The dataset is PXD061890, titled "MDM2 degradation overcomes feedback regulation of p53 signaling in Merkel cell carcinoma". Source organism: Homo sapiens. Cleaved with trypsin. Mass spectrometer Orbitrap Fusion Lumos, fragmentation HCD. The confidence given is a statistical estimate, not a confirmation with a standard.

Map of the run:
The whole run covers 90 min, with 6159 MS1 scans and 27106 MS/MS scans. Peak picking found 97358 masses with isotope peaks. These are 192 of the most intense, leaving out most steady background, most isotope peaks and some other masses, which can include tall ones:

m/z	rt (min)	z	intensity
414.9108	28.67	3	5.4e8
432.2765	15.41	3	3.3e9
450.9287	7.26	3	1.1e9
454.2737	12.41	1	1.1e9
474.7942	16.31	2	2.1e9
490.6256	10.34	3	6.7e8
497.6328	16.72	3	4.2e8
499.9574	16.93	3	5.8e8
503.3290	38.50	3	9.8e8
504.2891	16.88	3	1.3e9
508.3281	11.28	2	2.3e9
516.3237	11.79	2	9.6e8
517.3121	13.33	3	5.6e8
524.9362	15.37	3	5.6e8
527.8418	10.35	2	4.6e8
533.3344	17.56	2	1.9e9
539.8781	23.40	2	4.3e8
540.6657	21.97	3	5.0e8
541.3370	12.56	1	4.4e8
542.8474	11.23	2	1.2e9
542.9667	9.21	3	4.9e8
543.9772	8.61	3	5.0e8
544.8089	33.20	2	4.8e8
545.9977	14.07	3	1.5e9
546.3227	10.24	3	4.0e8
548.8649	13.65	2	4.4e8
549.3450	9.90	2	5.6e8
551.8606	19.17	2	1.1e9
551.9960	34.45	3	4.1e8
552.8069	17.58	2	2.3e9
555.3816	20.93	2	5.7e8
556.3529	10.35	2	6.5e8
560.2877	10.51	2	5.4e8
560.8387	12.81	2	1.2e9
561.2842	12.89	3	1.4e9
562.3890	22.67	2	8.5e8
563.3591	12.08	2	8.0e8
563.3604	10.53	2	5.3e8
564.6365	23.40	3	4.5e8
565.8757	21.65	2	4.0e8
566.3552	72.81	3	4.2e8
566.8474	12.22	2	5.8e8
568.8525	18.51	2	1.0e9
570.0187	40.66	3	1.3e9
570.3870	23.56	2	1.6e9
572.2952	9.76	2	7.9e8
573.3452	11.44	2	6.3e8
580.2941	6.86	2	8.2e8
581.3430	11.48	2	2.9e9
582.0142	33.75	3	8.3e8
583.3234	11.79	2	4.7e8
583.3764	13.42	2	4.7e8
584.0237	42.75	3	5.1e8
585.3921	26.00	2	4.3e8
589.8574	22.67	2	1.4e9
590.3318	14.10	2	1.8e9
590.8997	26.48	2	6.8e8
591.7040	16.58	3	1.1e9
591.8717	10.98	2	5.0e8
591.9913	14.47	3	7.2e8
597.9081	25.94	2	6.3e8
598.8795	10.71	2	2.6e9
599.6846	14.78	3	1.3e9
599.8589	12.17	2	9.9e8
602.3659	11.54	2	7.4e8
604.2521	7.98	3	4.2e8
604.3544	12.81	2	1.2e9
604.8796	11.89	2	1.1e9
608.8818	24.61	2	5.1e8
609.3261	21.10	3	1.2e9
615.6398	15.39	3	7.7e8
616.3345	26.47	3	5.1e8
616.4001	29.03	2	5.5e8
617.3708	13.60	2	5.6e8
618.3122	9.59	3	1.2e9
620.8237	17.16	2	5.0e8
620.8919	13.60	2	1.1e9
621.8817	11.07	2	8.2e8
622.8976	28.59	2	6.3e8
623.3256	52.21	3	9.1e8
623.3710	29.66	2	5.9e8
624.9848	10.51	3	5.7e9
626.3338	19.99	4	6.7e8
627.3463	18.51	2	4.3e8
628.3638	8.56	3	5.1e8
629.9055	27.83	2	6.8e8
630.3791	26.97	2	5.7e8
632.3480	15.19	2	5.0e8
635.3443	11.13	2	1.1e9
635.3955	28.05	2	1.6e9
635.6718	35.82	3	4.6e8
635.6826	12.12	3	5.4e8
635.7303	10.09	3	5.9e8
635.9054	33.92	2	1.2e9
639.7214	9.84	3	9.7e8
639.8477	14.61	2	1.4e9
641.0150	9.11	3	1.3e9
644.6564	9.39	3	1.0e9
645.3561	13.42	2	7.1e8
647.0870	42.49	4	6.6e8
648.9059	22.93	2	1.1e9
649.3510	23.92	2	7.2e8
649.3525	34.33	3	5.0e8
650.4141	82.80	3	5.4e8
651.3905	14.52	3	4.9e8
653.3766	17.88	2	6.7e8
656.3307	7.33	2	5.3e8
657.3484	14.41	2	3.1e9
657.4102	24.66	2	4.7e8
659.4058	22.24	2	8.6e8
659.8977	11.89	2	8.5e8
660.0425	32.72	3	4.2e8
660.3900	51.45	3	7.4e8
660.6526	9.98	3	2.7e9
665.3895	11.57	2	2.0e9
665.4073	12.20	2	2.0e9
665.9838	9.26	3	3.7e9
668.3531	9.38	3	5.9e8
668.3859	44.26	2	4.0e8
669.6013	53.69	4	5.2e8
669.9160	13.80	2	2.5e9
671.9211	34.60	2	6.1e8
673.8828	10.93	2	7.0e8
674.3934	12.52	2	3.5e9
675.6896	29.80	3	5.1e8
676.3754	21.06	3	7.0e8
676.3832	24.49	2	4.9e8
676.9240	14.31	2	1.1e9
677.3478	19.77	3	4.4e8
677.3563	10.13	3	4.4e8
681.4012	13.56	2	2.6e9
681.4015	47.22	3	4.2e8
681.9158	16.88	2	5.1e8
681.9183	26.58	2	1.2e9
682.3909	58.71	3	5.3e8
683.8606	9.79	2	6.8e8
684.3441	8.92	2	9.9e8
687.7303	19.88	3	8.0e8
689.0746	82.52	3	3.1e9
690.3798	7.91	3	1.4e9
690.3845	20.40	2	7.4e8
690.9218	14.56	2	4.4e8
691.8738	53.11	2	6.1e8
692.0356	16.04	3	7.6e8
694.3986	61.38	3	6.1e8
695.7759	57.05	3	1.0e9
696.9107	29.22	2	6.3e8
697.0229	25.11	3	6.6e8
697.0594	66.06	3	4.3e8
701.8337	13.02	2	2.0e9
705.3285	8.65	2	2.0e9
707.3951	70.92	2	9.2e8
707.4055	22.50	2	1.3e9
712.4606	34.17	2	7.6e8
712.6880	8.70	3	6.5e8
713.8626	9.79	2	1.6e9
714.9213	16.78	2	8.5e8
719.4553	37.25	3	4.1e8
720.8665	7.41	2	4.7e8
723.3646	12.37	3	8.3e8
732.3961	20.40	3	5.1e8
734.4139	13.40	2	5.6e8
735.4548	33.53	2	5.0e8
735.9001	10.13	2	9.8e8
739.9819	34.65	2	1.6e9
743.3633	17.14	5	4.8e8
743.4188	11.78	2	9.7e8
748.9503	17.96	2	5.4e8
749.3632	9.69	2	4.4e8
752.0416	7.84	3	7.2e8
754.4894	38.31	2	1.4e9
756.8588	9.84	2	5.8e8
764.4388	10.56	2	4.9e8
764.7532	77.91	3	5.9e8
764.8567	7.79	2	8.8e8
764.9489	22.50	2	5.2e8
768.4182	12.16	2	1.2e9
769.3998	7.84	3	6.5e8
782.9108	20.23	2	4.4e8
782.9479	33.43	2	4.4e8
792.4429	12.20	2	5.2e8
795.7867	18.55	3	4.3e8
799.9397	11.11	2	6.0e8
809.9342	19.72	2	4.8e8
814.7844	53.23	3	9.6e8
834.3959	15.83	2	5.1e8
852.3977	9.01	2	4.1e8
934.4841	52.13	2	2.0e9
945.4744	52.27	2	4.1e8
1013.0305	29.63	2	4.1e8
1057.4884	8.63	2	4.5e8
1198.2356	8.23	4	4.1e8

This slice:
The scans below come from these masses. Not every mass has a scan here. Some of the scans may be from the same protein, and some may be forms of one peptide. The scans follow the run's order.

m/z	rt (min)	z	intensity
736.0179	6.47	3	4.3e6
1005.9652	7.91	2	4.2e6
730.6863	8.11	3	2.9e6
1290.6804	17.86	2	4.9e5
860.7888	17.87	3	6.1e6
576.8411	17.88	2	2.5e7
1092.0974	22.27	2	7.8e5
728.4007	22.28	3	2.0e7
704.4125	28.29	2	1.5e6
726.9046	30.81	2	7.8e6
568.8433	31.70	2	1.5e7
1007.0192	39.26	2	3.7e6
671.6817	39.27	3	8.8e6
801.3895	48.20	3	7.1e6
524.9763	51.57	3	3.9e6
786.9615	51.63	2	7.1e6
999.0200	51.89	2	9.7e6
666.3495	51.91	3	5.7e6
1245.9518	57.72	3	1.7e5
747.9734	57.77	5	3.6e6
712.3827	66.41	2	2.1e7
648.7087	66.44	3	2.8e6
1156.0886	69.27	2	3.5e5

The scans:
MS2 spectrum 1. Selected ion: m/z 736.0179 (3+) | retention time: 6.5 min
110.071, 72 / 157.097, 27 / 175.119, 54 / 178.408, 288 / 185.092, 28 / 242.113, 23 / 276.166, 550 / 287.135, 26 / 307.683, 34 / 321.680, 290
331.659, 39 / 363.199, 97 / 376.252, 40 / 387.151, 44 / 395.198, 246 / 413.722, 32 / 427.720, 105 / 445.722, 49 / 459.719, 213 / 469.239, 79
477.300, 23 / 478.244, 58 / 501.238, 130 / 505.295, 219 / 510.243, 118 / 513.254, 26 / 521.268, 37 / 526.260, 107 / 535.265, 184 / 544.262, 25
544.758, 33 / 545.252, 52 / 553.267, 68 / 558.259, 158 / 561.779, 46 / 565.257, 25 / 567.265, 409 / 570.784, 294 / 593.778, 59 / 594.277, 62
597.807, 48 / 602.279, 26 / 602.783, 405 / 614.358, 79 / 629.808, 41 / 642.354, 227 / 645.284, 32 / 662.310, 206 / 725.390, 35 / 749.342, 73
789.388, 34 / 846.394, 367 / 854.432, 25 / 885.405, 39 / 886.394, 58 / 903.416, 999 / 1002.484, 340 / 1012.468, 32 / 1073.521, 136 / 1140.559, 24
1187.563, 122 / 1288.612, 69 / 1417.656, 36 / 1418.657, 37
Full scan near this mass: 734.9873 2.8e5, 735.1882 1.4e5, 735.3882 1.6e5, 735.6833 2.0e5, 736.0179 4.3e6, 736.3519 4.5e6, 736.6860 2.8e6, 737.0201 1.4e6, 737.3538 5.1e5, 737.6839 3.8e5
Sequence: (+304.21)-AEHM(+15.99)ETNAVGPSPSSDTR
How sure: 99%
Peak labels:
y1	175.119
y2	276.166
y5	565.257
y6	662.310
y6++	331.659
y7	749.342
y8	846.394
y9	903.416
y10	1002.484
y11	1073.521
y12	1187.563
y13	1288.612
y14	1417.656
b1	376.252
b2	505.295
b3	642.354
b3++	321.680
b4	789.388
b4++	395.198
b5++	459.719
b6++	510.243
b7++	567.265
b8++	602.783
y6-NH3	645.284
y9-H2O	885.405
y9-NH3	886.394
b4-CH4SO	725.390
b5-CH4SO	854.432
b6-H2O++	501.238
b7-H2O++	558.259
b8-CH4SO	1140.559
b8-H2O++	593.778
a2	477.300
a3	614.358
internal-VG	157.097
internal-PS	185.092
internal-GPS	242.113
internal-TNA	287.135
internal-PSSD	387.151
imm. H	110.071
b8-H2O++ isotope	594.277
y14 isotope	1418.657

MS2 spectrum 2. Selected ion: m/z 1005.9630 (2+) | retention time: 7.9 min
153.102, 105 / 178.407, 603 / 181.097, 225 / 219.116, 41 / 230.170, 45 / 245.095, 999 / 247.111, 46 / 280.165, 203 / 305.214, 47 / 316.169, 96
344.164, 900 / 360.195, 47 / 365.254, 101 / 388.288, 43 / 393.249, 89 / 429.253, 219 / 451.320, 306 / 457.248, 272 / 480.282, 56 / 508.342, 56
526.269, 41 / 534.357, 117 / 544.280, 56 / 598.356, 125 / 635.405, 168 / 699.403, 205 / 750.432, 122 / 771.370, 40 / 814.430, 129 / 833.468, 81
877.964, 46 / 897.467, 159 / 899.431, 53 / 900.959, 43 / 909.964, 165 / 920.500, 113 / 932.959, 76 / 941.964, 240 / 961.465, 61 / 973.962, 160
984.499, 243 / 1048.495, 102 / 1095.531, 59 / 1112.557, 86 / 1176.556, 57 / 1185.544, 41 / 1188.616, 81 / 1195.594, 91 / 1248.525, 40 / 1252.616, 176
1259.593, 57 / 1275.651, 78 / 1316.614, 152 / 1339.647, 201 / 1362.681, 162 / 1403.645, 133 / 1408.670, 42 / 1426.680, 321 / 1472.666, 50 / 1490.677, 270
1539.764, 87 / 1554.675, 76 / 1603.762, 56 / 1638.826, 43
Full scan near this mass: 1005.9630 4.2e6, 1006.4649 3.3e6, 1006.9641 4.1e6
Sequence: not identified

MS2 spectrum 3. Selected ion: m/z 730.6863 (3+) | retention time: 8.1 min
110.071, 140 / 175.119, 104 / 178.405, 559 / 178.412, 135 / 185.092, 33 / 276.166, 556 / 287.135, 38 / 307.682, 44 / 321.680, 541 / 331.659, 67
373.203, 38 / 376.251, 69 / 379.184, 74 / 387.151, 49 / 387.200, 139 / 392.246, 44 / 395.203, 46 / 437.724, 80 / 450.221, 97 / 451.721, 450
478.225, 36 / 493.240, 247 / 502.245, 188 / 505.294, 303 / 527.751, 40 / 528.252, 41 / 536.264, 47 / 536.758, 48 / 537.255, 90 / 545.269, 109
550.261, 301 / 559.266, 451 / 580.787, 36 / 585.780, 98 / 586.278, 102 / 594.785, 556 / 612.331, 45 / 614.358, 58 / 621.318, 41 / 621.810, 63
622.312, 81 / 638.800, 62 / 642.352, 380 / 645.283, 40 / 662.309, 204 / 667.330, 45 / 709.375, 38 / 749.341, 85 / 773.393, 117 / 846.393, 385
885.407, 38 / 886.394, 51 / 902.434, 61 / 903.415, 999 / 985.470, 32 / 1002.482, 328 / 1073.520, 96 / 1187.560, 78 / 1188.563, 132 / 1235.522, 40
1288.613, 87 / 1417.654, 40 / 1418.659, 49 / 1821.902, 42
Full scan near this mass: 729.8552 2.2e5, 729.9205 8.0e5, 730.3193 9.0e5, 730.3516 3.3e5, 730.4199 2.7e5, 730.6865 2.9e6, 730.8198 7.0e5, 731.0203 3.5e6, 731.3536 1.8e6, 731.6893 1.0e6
Against scan 1, this peptide measures about 15.99 Da lighter. Recurring here: that scan's y7, y8, y9, y10, y11, y12, y13 and y14. Moved by the same mass, divided by the ion's charge: that scan's b4 to 773.393, b4++ to 387.200, b5++ to 451.721, b6++ to 502.245, b7++ to 559.266.
Sequence: (+304.21)-AEHMETNAVGPSPSSDTR
How sure: 99%
Peak labels:
y1	175.119
y2	276.166
y4	478.225
y6	662.309
y6++	331.659
y7	749.341
y8	846.393
y9	903.415
y10	1002.482
y11	1073.520
y12	1187.560
y13	1288.613
y14	1417.654
b1	376.251
b2	505.294
b3	642.352
b3++	321.680
b4	773.393
b4++	387.200
b5	902.434
b5++	451.721
b6++	502.245
b7++	559.266
b8	1188.563
b8++	594.785
y6-NH3	645.283
y9-H2O	885.407
y9-NH3	886.394
b6-H2O	985.470
b6-H2O++	493.240
b7-H2O++	550.261
b8-H2O++	585.780
a3	614.358
internal-PS	185.092
internal-TNA	287.135
internal-PSSD	387.151
imm. H	110.071
b8-H2O++ isotope	586.278
y14 isotope	1418.659

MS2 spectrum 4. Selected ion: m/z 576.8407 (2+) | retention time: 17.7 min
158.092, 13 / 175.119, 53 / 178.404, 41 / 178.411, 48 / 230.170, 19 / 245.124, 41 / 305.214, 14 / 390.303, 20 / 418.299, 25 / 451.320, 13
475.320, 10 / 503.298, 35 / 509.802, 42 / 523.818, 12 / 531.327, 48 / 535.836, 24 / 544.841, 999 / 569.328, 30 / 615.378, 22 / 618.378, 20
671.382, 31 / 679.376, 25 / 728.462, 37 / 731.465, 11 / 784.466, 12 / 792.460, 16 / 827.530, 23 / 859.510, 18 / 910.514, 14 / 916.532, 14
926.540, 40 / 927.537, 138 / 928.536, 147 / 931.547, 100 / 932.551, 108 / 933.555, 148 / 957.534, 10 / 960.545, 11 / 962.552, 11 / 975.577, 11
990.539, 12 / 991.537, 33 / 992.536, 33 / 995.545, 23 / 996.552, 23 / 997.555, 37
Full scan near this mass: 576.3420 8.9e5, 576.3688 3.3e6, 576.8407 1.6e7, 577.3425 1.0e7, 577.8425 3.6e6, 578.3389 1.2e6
Sequence: (+304.21)-LGM(+15.99)GLVSR
How sure: 90%
Peak labels:
y1	175.119
y5	531.327
b1	418.299
b2	475.320
b4	679.376
b5	792.460
y1-NH3	158.092
y2-NH3	245.124
y7-CH4SO	671.382
b4-CH4SO	615.378
b5-CH4SO	728.462
b6-CH4SO	827.530
b7-H2O	960.545
a1	390.303
precursor-CH4SO++	544.841
cleaved tag	305.214

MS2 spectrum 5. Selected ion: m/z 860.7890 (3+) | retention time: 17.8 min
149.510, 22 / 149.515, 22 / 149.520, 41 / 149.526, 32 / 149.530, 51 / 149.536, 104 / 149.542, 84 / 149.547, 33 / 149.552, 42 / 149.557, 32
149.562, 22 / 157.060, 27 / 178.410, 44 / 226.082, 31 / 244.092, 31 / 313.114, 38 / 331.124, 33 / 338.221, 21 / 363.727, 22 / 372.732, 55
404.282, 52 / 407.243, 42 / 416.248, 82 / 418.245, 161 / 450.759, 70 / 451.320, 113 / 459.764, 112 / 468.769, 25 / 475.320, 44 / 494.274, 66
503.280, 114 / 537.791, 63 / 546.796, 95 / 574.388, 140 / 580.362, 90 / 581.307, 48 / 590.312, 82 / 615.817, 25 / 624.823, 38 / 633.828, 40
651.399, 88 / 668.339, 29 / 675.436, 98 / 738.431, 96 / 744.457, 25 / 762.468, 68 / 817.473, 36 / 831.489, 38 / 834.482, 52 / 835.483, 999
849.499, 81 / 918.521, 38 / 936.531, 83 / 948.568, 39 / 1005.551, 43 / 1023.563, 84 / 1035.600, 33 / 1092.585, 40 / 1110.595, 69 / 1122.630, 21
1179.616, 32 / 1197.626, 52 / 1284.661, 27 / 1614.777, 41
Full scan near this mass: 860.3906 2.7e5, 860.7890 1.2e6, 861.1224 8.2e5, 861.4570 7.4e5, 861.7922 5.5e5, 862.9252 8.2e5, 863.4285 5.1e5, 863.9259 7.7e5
Sequence: (+304.21)-VAVTSSSSSSSSSSSIPSAEK(+304.21)
How sure: 99%
Peak labels:
y1	451.320
y2	580.362
y3	651.399
y4	738.431
y5	835.483
y5++	418.245
y6	948.568
y7	1035.600
y8	1122.630
b1	404.282
b2	475.320
b3	574.388
b4	675.436
b5	762.468
b6	849.499
b7	936.531
b8	1023.563
b9	1110.595
b10	1197.626
b11	1284.661
y5-H2O	817.473
b5-H2O	744.457
b6-H2O	831.489
b7-H2O	918.521
b8-H2O	1005.551
b9-H2O	1092.585
b10-H2O	1179.616
b15-H2O	1614.777

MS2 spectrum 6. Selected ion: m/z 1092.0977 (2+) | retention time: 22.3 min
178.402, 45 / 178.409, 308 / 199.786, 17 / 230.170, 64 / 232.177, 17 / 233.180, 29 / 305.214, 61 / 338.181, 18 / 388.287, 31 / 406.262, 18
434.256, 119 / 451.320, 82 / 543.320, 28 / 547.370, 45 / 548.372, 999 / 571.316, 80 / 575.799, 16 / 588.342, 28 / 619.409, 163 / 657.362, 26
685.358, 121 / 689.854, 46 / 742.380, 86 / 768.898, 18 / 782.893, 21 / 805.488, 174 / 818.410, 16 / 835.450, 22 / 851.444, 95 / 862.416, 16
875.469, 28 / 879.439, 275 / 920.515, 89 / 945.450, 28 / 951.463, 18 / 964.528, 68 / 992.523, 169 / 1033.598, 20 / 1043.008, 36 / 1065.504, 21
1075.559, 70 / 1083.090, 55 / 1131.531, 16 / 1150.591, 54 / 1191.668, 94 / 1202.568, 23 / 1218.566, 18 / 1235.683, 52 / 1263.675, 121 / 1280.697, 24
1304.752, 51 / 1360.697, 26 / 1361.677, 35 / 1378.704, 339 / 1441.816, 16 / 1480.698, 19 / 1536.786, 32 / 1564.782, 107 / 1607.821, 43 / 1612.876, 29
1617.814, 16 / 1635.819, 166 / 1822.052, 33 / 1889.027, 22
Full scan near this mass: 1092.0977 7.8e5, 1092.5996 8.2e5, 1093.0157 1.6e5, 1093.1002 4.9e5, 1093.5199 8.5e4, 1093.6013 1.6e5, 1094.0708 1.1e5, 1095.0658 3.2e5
Sequence: (+304.21)-EHNGHITGIDWAPK(+304.21)
How sure: 99%
Peak labels:
y1	451.320
y2	548.372
y3	619.409
y4	805.488
y5	920.515
y6	1033.598
y8	1191.668
y9	1304.752
y10	1441.816
y12	1612.876
y13++	875.469
b1	434.256
b2	571.316
b3	685.358
b4	742.380
b5	879.439
b6	992.523
b8	1150.591
b8++	575.799
b9	1263.675
b10	1378.704
b10++	689.854
b11	1564.782
b11++	782.893
b12	1635.819
b12++	818.410
b5-NH3	862.416
b7-H2O	1075.559
b10-H2O	1360.697
b10-NH3	1361.677
b12-H2O	1617.814
a1	406.262
a2	543.320
a3	657.362
a5	851.444
a6	964.528
a9	1235.683
a11	1536.786
a12	1607.821
precursor-H2O++	1083.090
cleaved tag	305.214

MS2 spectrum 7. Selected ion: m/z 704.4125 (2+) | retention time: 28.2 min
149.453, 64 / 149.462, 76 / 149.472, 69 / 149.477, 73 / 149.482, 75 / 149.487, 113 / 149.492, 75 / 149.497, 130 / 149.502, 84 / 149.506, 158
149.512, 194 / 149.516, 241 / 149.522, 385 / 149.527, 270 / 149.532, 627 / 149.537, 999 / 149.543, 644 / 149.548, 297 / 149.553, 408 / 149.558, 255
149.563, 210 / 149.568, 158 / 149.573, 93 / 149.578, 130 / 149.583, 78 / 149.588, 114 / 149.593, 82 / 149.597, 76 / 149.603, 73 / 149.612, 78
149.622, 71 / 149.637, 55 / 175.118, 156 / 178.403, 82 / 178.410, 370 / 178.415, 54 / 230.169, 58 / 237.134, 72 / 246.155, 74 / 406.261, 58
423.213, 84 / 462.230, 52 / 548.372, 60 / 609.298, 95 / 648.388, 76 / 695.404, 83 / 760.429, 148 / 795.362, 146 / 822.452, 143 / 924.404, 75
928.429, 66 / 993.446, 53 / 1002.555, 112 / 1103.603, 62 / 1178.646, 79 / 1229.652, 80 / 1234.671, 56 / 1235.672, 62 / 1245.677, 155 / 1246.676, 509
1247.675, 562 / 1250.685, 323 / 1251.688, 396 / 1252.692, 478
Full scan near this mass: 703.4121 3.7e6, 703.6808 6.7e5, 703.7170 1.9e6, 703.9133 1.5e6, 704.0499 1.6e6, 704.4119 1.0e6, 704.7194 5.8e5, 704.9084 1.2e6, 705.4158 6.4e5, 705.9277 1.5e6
Sequence: (+304.21)-TLESSIQGLR
How sure: 90%
Peak labels:
y1	175.118
y7	760.429
y9	1002.555
b1	406.261
b3	648.388
b5	822.452
precursor-H2O++	695.404

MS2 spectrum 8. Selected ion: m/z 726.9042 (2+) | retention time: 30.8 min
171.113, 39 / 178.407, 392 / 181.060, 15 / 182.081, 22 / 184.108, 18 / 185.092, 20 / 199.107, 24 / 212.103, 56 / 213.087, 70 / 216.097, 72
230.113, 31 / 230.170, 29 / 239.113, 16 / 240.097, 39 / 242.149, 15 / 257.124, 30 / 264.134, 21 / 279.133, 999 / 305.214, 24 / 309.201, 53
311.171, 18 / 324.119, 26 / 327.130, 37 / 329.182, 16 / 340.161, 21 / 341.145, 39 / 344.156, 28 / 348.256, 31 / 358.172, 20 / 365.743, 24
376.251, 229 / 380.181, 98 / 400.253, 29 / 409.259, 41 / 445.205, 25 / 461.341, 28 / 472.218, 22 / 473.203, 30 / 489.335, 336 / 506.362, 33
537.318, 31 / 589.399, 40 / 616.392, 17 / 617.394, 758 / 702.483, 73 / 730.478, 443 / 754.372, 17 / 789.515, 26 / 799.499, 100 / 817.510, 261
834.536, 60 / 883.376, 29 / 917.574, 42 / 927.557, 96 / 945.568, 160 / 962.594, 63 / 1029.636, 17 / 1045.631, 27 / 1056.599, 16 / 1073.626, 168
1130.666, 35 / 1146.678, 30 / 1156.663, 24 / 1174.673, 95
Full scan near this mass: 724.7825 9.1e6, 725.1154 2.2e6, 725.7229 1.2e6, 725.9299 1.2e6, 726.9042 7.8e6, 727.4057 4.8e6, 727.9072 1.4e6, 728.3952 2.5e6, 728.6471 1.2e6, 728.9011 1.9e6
Sequence: (+304.21)-AIQISQQTPY
How sure: 99%
Peak labels:
y1	182.081
y2	279.133
y3	380.181
b1	376.251
b2	489.335
b3	617.394
b4	730.478
b5	817.510
b6	945.568
b7	1073.626
b8	1174.673
b5-H2O	799.499
b6-H2O	927.557
b7-NH3	1056.599
b8-H2O	1156.663
a1	348.256
a2	461.341
a3	589.399
a4	702.483
a5	789.515
a6	917.574
a7	1045.631
a8	1146.678
internal-TP-CO	171.113
internal-TP	199.107
internal-QT-H2O	212.103
internal-SQ	216.097
internal-QT	230.113
internal-IQ	242.149
internal-QQ	257.124
internal-QIS-H2O	311.171
internal-QIS	329.182
internal-QQT-H2O	340.161
internal-SQQ	344.156
internal-QQT	358.172
internal-SQQT	445.205
cleaved tag	305.214

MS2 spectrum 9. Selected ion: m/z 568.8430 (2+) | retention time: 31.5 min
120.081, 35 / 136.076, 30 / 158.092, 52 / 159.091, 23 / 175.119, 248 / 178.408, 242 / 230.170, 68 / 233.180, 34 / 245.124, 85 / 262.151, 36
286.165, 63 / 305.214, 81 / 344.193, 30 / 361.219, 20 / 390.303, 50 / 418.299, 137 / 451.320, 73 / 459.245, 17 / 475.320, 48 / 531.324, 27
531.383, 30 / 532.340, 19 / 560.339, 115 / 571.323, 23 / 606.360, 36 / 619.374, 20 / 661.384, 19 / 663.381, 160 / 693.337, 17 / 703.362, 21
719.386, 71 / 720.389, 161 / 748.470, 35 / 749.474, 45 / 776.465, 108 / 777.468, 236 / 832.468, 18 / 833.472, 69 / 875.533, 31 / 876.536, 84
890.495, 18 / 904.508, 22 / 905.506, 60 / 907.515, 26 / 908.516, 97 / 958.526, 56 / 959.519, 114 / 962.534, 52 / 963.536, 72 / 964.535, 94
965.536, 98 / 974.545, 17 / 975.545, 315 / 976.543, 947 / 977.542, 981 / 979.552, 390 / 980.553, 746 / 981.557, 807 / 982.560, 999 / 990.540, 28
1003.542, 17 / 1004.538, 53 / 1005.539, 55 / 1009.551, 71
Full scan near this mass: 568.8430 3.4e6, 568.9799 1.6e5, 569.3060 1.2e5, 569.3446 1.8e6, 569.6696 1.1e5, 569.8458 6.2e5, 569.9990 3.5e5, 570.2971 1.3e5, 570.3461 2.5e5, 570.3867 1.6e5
Compared with scan 4, this peptide measures about 16.00 Da lighter. Shared peaks include that scan's b1, b2, y1 and y5. Moved by the same mass: that scan's b4 to 663.381, b5 to 776.465.
Sequence: (+304.21)-LGMGLVSR
How sure: 90%
Peak labels:
y1	175.119
y2	262.151
y3	361.219
y5	531.324
y7	719.386
b1	418.299
b2	475.320
b3	606.360
b4	663.381
b5	776.465
b6	875.533
y1-NH3	158.092
y2-NH3	245.124
y3-NH3	344.193
a1	390.303
a5	748.470
cleaved tag	305.214

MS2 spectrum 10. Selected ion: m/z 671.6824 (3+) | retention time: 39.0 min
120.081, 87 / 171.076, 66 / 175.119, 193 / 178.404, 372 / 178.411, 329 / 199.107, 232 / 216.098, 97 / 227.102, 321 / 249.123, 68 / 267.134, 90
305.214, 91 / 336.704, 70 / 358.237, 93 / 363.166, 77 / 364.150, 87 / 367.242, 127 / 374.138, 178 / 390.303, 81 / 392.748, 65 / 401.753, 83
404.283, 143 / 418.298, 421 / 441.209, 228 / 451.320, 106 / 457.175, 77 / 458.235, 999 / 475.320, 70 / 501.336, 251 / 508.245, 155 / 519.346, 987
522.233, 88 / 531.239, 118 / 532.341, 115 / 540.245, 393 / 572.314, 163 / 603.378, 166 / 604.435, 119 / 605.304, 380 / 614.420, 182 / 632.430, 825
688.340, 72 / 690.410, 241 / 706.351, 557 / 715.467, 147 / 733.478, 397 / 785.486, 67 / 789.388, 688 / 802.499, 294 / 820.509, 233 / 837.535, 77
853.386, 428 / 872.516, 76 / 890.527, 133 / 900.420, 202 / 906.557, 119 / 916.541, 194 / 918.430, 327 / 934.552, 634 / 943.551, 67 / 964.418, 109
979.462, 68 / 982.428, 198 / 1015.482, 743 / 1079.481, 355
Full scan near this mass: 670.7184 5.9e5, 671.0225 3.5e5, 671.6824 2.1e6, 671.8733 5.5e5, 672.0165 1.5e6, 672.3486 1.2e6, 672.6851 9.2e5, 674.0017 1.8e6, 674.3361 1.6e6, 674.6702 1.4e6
Sequence: (+304.21)-LTITSNPEM(+15.99)TFPGER
How sure: 99%
Peak labels:
y1	175.119
y4	458.235
y5	605.304
y6	706.351
y7	853.386
y8	982.428
y9	1079.481
y9++	540.245
b1	418.298
b2	519.346
b3	632.430
b4	733.478
b5	820.509
b6	934.552
y4-NH3	441.209
y6-H2O	688.340
y7-CH4SO	789.388
y8-CH4SO	918.430
y8-H2O	964.418
y9-CH4SO	1015.482
y9-CH4SO++	508.245
y9-H2O++	531.239
b2-H2O	501.336
b3-H2O	614.420
b4-H2O	715.467
b5-H2O	802.499
b6-H2O	916.541
a1	390.303
a3	604.435
a6	906.557
internal-PE-CO	199.107
internal-PE	227.102
internal-TF	249.123
internal-PEM(+15.99)	374.138
imm. F	120.081
cleaved tag	305.214

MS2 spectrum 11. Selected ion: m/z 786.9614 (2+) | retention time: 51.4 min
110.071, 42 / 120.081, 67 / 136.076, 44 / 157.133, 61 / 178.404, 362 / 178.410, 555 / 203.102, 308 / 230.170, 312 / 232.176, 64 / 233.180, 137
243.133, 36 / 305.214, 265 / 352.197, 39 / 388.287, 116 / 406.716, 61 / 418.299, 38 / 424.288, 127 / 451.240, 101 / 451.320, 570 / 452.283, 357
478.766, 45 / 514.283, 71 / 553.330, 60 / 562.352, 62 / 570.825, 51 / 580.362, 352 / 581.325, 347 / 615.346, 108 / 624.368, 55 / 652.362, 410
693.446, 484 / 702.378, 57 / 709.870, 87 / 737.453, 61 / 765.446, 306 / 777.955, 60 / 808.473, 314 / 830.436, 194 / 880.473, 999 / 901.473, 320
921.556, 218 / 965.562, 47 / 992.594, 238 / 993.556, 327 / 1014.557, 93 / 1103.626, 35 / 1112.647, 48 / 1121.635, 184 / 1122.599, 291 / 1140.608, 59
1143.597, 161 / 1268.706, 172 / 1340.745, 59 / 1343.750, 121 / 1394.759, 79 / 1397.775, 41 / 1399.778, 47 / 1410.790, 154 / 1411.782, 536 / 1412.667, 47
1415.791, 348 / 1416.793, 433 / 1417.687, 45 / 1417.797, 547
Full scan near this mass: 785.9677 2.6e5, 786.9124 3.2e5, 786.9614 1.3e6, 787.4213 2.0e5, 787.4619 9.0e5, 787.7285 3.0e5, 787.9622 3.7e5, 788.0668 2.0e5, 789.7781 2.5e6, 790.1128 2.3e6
Sequence: (+304.21)-FEALDIEK(+304.21)
How sure: 99%
Peak labels:
y1	451.320
y2	580.362
y3	693.446
y4	808.473
y5	921.556
y6	992.594
y7	1121.635
b1	452.283
b2	581.325
b3	652.362
b4	765.446
b5	880.473
b6	993.556
b7	1122.599
y2-H2O	562.352
y7-H2O	1103.626
a1	424.288
a2	553.330
a3	624.368
a4	737.453
a6	965.562
precursor-H2O++	777.955
internal-IE	243.133
imm. F	120.081
cleaved tag	305.214

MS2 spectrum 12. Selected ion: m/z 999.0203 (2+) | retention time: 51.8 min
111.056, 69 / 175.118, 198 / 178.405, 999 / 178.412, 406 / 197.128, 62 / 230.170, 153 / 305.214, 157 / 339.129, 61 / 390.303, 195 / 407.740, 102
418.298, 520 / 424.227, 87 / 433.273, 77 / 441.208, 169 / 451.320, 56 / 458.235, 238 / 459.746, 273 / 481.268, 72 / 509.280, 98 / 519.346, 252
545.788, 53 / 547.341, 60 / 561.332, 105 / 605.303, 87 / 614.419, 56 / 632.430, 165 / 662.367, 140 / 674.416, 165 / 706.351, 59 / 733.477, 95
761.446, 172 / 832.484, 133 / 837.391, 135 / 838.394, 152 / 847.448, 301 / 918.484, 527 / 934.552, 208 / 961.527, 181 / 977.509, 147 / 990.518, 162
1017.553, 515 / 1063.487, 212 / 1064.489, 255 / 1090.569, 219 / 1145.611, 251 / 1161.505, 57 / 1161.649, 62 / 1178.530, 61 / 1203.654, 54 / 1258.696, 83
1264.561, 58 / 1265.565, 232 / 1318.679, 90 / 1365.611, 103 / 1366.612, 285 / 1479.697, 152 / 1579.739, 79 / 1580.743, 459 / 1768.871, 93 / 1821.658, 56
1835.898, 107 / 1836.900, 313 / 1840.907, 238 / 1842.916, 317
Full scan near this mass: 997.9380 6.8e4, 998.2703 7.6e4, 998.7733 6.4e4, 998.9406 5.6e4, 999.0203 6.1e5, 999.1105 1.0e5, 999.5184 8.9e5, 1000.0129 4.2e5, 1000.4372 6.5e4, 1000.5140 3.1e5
Relative to scan 10, this peptide measures about 16.00 Da lighter. Shared peaks include that scan's b2, b3, b4, b6, y1, y4, y5 and y6. Shifted by that mass: scan 10's y7 to 837.391, y9 to 1063.487.
Sequence: (+304.21)-LTITSNPEMTFPGER
How sure: 99%
Peak labels:
y1	175.118
y4	458.235
y5	605.303
y6	706.351
y7	837.391
y9	1063.487
y11	1264.561
y12	1365.611
y14	1579.739
b1	418.298
b2	519.346
b3	632.430
b4	733.477
b6	934.552
y4-NH3	441.208
b3-H2O	614.419
a1	390.303
cleaved tag	305.214
y9 isotope	1064.489

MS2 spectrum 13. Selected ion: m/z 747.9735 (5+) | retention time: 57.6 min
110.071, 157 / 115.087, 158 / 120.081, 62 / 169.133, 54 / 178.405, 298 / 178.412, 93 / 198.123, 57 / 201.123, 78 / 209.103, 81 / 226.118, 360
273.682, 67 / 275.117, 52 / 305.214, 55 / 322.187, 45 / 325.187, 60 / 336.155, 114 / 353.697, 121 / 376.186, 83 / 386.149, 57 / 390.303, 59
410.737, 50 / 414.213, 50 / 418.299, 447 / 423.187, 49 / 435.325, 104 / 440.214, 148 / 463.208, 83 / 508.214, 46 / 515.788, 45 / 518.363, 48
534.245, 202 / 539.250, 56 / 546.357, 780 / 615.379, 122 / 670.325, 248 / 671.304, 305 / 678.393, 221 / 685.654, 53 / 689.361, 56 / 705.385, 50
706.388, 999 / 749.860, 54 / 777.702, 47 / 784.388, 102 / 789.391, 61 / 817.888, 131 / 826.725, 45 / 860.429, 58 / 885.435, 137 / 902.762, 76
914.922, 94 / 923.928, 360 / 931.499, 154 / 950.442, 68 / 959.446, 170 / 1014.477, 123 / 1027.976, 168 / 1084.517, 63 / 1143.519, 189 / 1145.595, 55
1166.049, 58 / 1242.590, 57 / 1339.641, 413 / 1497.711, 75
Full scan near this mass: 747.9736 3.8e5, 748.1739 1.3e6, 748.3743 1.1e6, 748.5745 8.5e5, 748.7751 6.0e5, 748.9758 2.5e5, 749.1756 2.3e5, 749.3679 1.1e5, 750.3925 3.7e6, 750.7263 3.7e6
Sequence: (+304.21)-LQC(+57.02)PQVDLFYLHAPDHGTPVEETLHAC(+57.02)QR
How sure: 99%
Peak labels:
y3	463.208
y4	534.245
y5	671.304
y5++	336.155
y6	784.388
y7	885.435
y8	1014.477
y9	1143.519
y10	1242.590
y11	1339.641
y11++	670.325
y13	1497.711
y14++	817.888
y16++	923.928
y17++	959.446
y18++	1027.976
y18+++	685.654
y19++	1084.517
y20++	1166.049
y20+++	777.702
y21+++	826.725
y23+++	902.762
b1	418.299
b2	546.357
b3	706.388
b5	931.499
b7	1145.595
y16-H2O++	914.922
y17-H2O++	950.442
b3-NH3	689.361
a1	390.303
a2	518.363
a3	678.393
internal-PQ-CO	198.123
internal-HA	209.103
internal-PQ	226.118
internal-LHA	322.187
internal-PQV	325.187
internal-DLF	376.186
internal-QC(+57.02)P	386.149
internal-YLH	414.213
internal-PQVD	440.214
internal-PDHGT	508.214
internal-DLFY	539.250
imm. H	110.071
imm. F	120.081
cleaved tag	305.214

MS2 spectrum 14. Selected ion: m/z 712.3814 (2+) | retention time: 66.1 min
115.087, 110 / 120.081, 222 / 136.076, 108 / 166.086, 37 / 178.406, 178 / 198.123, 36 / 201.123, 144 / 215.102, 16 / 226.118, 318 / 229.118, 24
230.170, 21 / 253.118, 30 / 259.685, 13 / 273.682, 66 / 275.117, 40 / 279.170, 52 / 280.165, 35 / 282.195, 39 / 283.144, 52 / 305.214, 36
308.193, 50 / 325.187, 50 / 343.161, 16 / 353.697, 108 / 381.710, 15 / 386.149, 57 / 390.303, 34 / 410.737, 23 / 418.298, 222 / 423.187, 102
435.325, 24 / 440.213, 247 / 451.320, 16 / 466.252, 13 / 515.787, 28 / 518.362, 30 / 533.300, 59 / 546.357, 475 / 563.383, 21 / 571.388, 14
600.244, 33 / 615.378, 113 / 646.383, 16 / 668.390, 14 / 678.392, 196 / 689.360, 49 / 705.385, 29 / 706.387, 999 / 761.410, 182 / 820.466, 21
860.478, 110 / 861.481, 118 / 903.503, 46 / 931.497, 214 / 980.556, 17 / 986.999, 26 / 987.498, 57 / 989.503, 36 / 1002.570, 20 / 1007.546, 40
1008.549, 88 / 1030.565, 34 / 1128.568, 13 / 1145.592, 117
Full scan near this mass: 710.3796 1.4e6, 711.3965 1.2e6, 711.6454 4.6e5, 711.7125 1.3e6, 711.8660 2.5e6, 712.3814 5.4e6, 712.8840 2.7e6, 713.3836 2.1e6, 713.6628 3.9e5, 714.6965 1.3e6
Relative to scan 13, this peptide measures about 2312.08 Da lighter. The peaks in common include that scan's b1, b2, b3, b5 and b7.
Sequence: (+304.21)-LQC(+57.02)PQVDLF
How sure: 99%
Peak labels:
y1	166.086
y2	279.170
b1	418.298
b2	546.357
b3	706.387
b5	931.497
b6	1030.565
b7	1145.592
b3-NH3	689.360
b7-NH3	1128.568
a1	390.303
a2	518.362
a3	678.392
a5	903.503
a6	1002.570
internal-PQ-CO	198.123
internal-DL-CO	201.123
internal-VD	215.102
internal-PQ	226.118
internal-DL	229.118
internal-PQV	325.187
internal-QVD	343.161
internal-QC(+57.02)P	386.149
internal-PQVD	440.213
imm. F	120.081
cleaved tag	305.214

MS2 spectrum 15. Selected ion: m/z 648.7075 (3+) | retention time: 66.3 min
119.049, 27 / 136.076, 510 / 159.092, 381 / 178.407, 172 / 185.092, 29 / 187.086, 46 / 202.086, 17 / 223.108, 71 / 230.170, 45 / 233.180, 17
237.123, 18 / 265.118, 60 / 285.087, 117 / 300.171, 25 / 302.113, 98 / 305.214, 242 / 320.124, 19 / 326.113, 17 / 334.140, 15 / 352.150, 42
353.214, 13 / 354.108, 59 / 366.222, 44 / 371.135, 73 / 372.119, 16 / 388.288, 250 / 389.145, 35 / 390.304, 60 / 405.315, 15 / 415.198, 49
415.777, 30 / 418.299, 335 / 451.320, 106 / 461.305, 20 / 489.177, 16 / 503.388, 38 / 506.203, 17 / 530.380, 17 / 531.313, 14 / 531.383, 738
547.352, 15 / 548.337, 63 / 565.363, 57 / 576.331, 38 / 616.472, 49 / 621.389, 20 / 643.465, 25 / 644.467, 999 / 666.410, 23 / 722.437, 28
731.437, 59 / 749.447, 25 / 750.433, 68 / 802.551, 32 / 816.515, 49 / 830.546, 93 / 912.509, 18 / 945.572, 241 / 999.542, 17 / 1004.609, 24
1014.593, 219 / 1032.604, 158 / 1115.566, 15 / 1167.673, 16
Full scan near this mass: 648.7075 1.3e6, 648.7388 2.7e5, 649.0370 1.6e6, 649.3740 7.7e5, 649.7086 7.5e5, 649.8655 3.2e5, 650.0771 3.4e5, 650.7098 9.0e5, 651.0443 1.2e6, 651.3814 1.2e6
Sequence: (+304.21)-LIIWDSYT(-18.01)TNK(+304.21)
How sure: 85%
Peak labels:
y1	451.320
y2	565.363
y3	666.410
y4	749.447
y5	912.509
y6	999.542
b1	418.299
b2	531.383
b3	644.467
b4	830.546
b5	945.572
b6	1032.604
y2-H2O	547.352
y2-NH3	548.337
y4-H2O	731.437
y4-H2O++	366.222
b6-H2O	1014.593
a1	390.304
a2	503.388
a3	616.472
a4	802.551
a6	1004.609
internal-T(-18.01)T	185.092
internal-IW	300.171
internal-WD	302.113
internal-SYT(-18.01)	334.140
internal-WDS-H2O	371.135
internal-WDS	389.145
internal-IWD	415.198
imm. Y	136.076
imm. W	159.092
cleaved tag	305.214

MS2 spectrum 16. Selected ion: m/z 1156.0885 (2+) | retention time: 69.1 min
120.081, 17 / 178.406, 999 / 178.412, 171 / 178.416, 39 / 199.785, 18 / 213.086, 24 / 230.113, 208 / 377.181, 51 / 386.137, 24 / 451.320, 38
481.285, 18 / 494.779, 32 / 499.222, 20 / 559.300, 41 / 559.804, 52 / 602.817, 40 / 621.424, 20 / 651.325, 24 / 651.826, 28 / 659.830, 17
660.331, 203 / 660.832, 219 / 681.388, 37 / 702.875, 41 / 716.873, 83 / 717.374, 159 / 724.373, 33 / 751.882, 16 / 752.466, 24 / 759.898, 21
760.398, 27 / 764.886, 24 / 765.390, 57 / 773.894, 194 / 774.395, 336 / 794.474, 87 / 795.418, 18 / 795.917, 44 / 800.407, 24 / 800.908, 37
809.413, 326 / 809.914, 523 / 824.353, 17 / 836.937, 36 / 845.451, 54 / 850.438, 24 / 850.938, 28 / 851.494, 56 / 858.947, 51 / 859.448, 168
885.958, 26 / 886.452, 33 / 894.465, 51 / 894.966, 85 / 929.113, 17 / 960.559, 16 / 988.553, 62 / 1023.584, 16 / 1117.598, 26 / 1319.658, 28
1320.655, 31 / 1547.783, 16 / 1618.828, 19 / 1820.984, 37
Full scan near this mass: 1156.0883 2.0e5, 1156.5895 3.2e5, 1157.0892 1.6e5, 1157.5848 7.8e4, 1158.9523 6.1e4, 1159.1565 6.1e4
Sequence: (+304.21)-QTFIGHESDINAVAFFPN
How sure: 99%
Peak labels:
y2	230.113
y3	377.181
y7	765.390
b3	681.388
b4	794.474
b5	851.494
b6	988.553
b7	1117.598
b9	1319.658
b9++	660.331
b10++	716.873
b11++	773.894
b12++	809.413
b13++	858.947
b14++	894.465
y2-NH3	213.086
b9-H2O++	651.325
b11-H2O++	764.886
b12-H2O++	800.407
b13-NH3++	850.438
b14-NH3++	885.958
a6	960.559
imm. F	120.081
b9-H2O++ isotope	651.826
b9++ isotope	660.832
b11++ isotope	774.395
b12-H2O++ isotope	800.908
b12++ isotope	809.914
b13-NH3++ isotope	850.938
b14-NH3++ isotope	886.452
b14++ isotope	894.966
b9 isotope	1320.655

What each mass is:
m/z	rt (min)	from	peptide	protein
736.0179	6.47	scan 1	(+304.21)-AEHM(+15.99)ETNAVGPSPSSDTR	MPRIP
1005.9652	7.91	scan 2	no label	-
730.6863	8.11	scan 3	(+304.21)-AEHMETNAVGPSPSSDTR	MPRIP
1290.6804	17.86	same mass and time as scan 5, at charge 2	(+304.21)-VAVTSSSSSSSSSSSIPSAEK(+304.21)	MPRIP
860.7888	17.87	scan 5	(+304.21)-VAVTSSSSSSSSSSSIPSAEK(+304.21)	MPRIP
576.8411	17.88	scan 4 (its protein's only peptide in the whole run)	(+304.21)-LGM(+15.99)GLVSR	ARFGAP2 (rests on one peptide)
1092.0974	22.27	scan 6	(+304.21)-EHNGHITGIDWAPK(+304.21)	ARPC1A
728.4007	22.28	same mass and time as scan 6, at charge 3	(+304.21)-EHNGHITGIDWAPK(+304.21)	ARPC1A
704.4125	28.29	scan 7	(+304.21)-TLESSIQGLR	ARPC1A
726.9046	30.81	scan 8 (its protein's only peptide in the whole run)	(+304.21)-AIQISQQTPY	MAU2 (rests on one peptide)
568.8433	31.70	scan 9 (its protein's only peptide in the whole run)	(+304.21)-LGMGLVSR	ARFGAP2 (rests on one peptide)
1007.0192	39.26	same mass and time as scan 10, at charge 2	(+304.21)-LTITSNPEM(+15.99)TFPGER	UNC45A
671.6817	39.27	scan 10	(+304.21)-LTITSNPEM(+15.99)TFPGER	UNC45A
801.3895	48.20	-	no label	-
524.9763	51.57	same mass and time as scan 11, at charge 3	(+304.21)-FEALDIEK(+304.21)	MPRIP
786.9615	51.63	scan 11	(+304.21)-FEALDIEK(+304.21)	MPRIP
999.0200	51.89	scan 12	(+304.21)-LTITSNPEMTFPGER	UNC45A
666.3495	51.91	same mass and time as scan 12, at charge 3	(+304.21)-LTITSNPEMTFPGER	UNC45A
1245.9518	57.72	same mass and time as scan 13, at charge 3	(+304.21)-LQC(+57.02)PQVDLFYLHAPDHGTPVEETLHAC(+57.02)QR	AKR7A2
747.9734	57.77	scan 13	(+304.21)-LQC(+57.02)PQVDLFYLHAPDHGTPVEETLHAC(+57.02)QR	AKR7A2
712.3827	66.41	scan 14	(+304.21)-LQC(+57.02)PQVDLF	AKR7A2
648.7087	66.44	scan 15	(+304.21)-LIIWDSYT(-18.01)TNK(+304.21)	GNB2 (or a close relative)
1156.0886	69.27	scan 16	(+304.21)-QTFIGHESDINAVAFFPN	GNB2

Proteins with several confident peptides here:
- Scans 1, 3, 5 and 11: 3 peptides of Myosin phosphatase Rho-interacting protein (MPRIP, Q6WCQ1). These scans cover residues 175-195 and 307-332 of its 1025 residues.
- Scans 6 and 7: 2 peptides of Actin-related protein 2/3 complex subunit 1A (ARPC1A, Q92747). These scans cover residues 50-63 and 359-368 of its 370 residues.
- Scans 13 and 14: 2 peptides of Aflatoxin B1 aldehyde reductase member 2 (AKR7A2, O43488). These scans cover residues 130-158 of its 359 residues.
- Scans 15 and 16: 2 peptides of Guanine nucleotide-binding protein G(I)/G(S)/G(T) subunit beta-2 (GNB2, P62879). These scans cover residues 79-89 and 220-237 of its 340 residues. 1 of the peptides could also come from a close relative.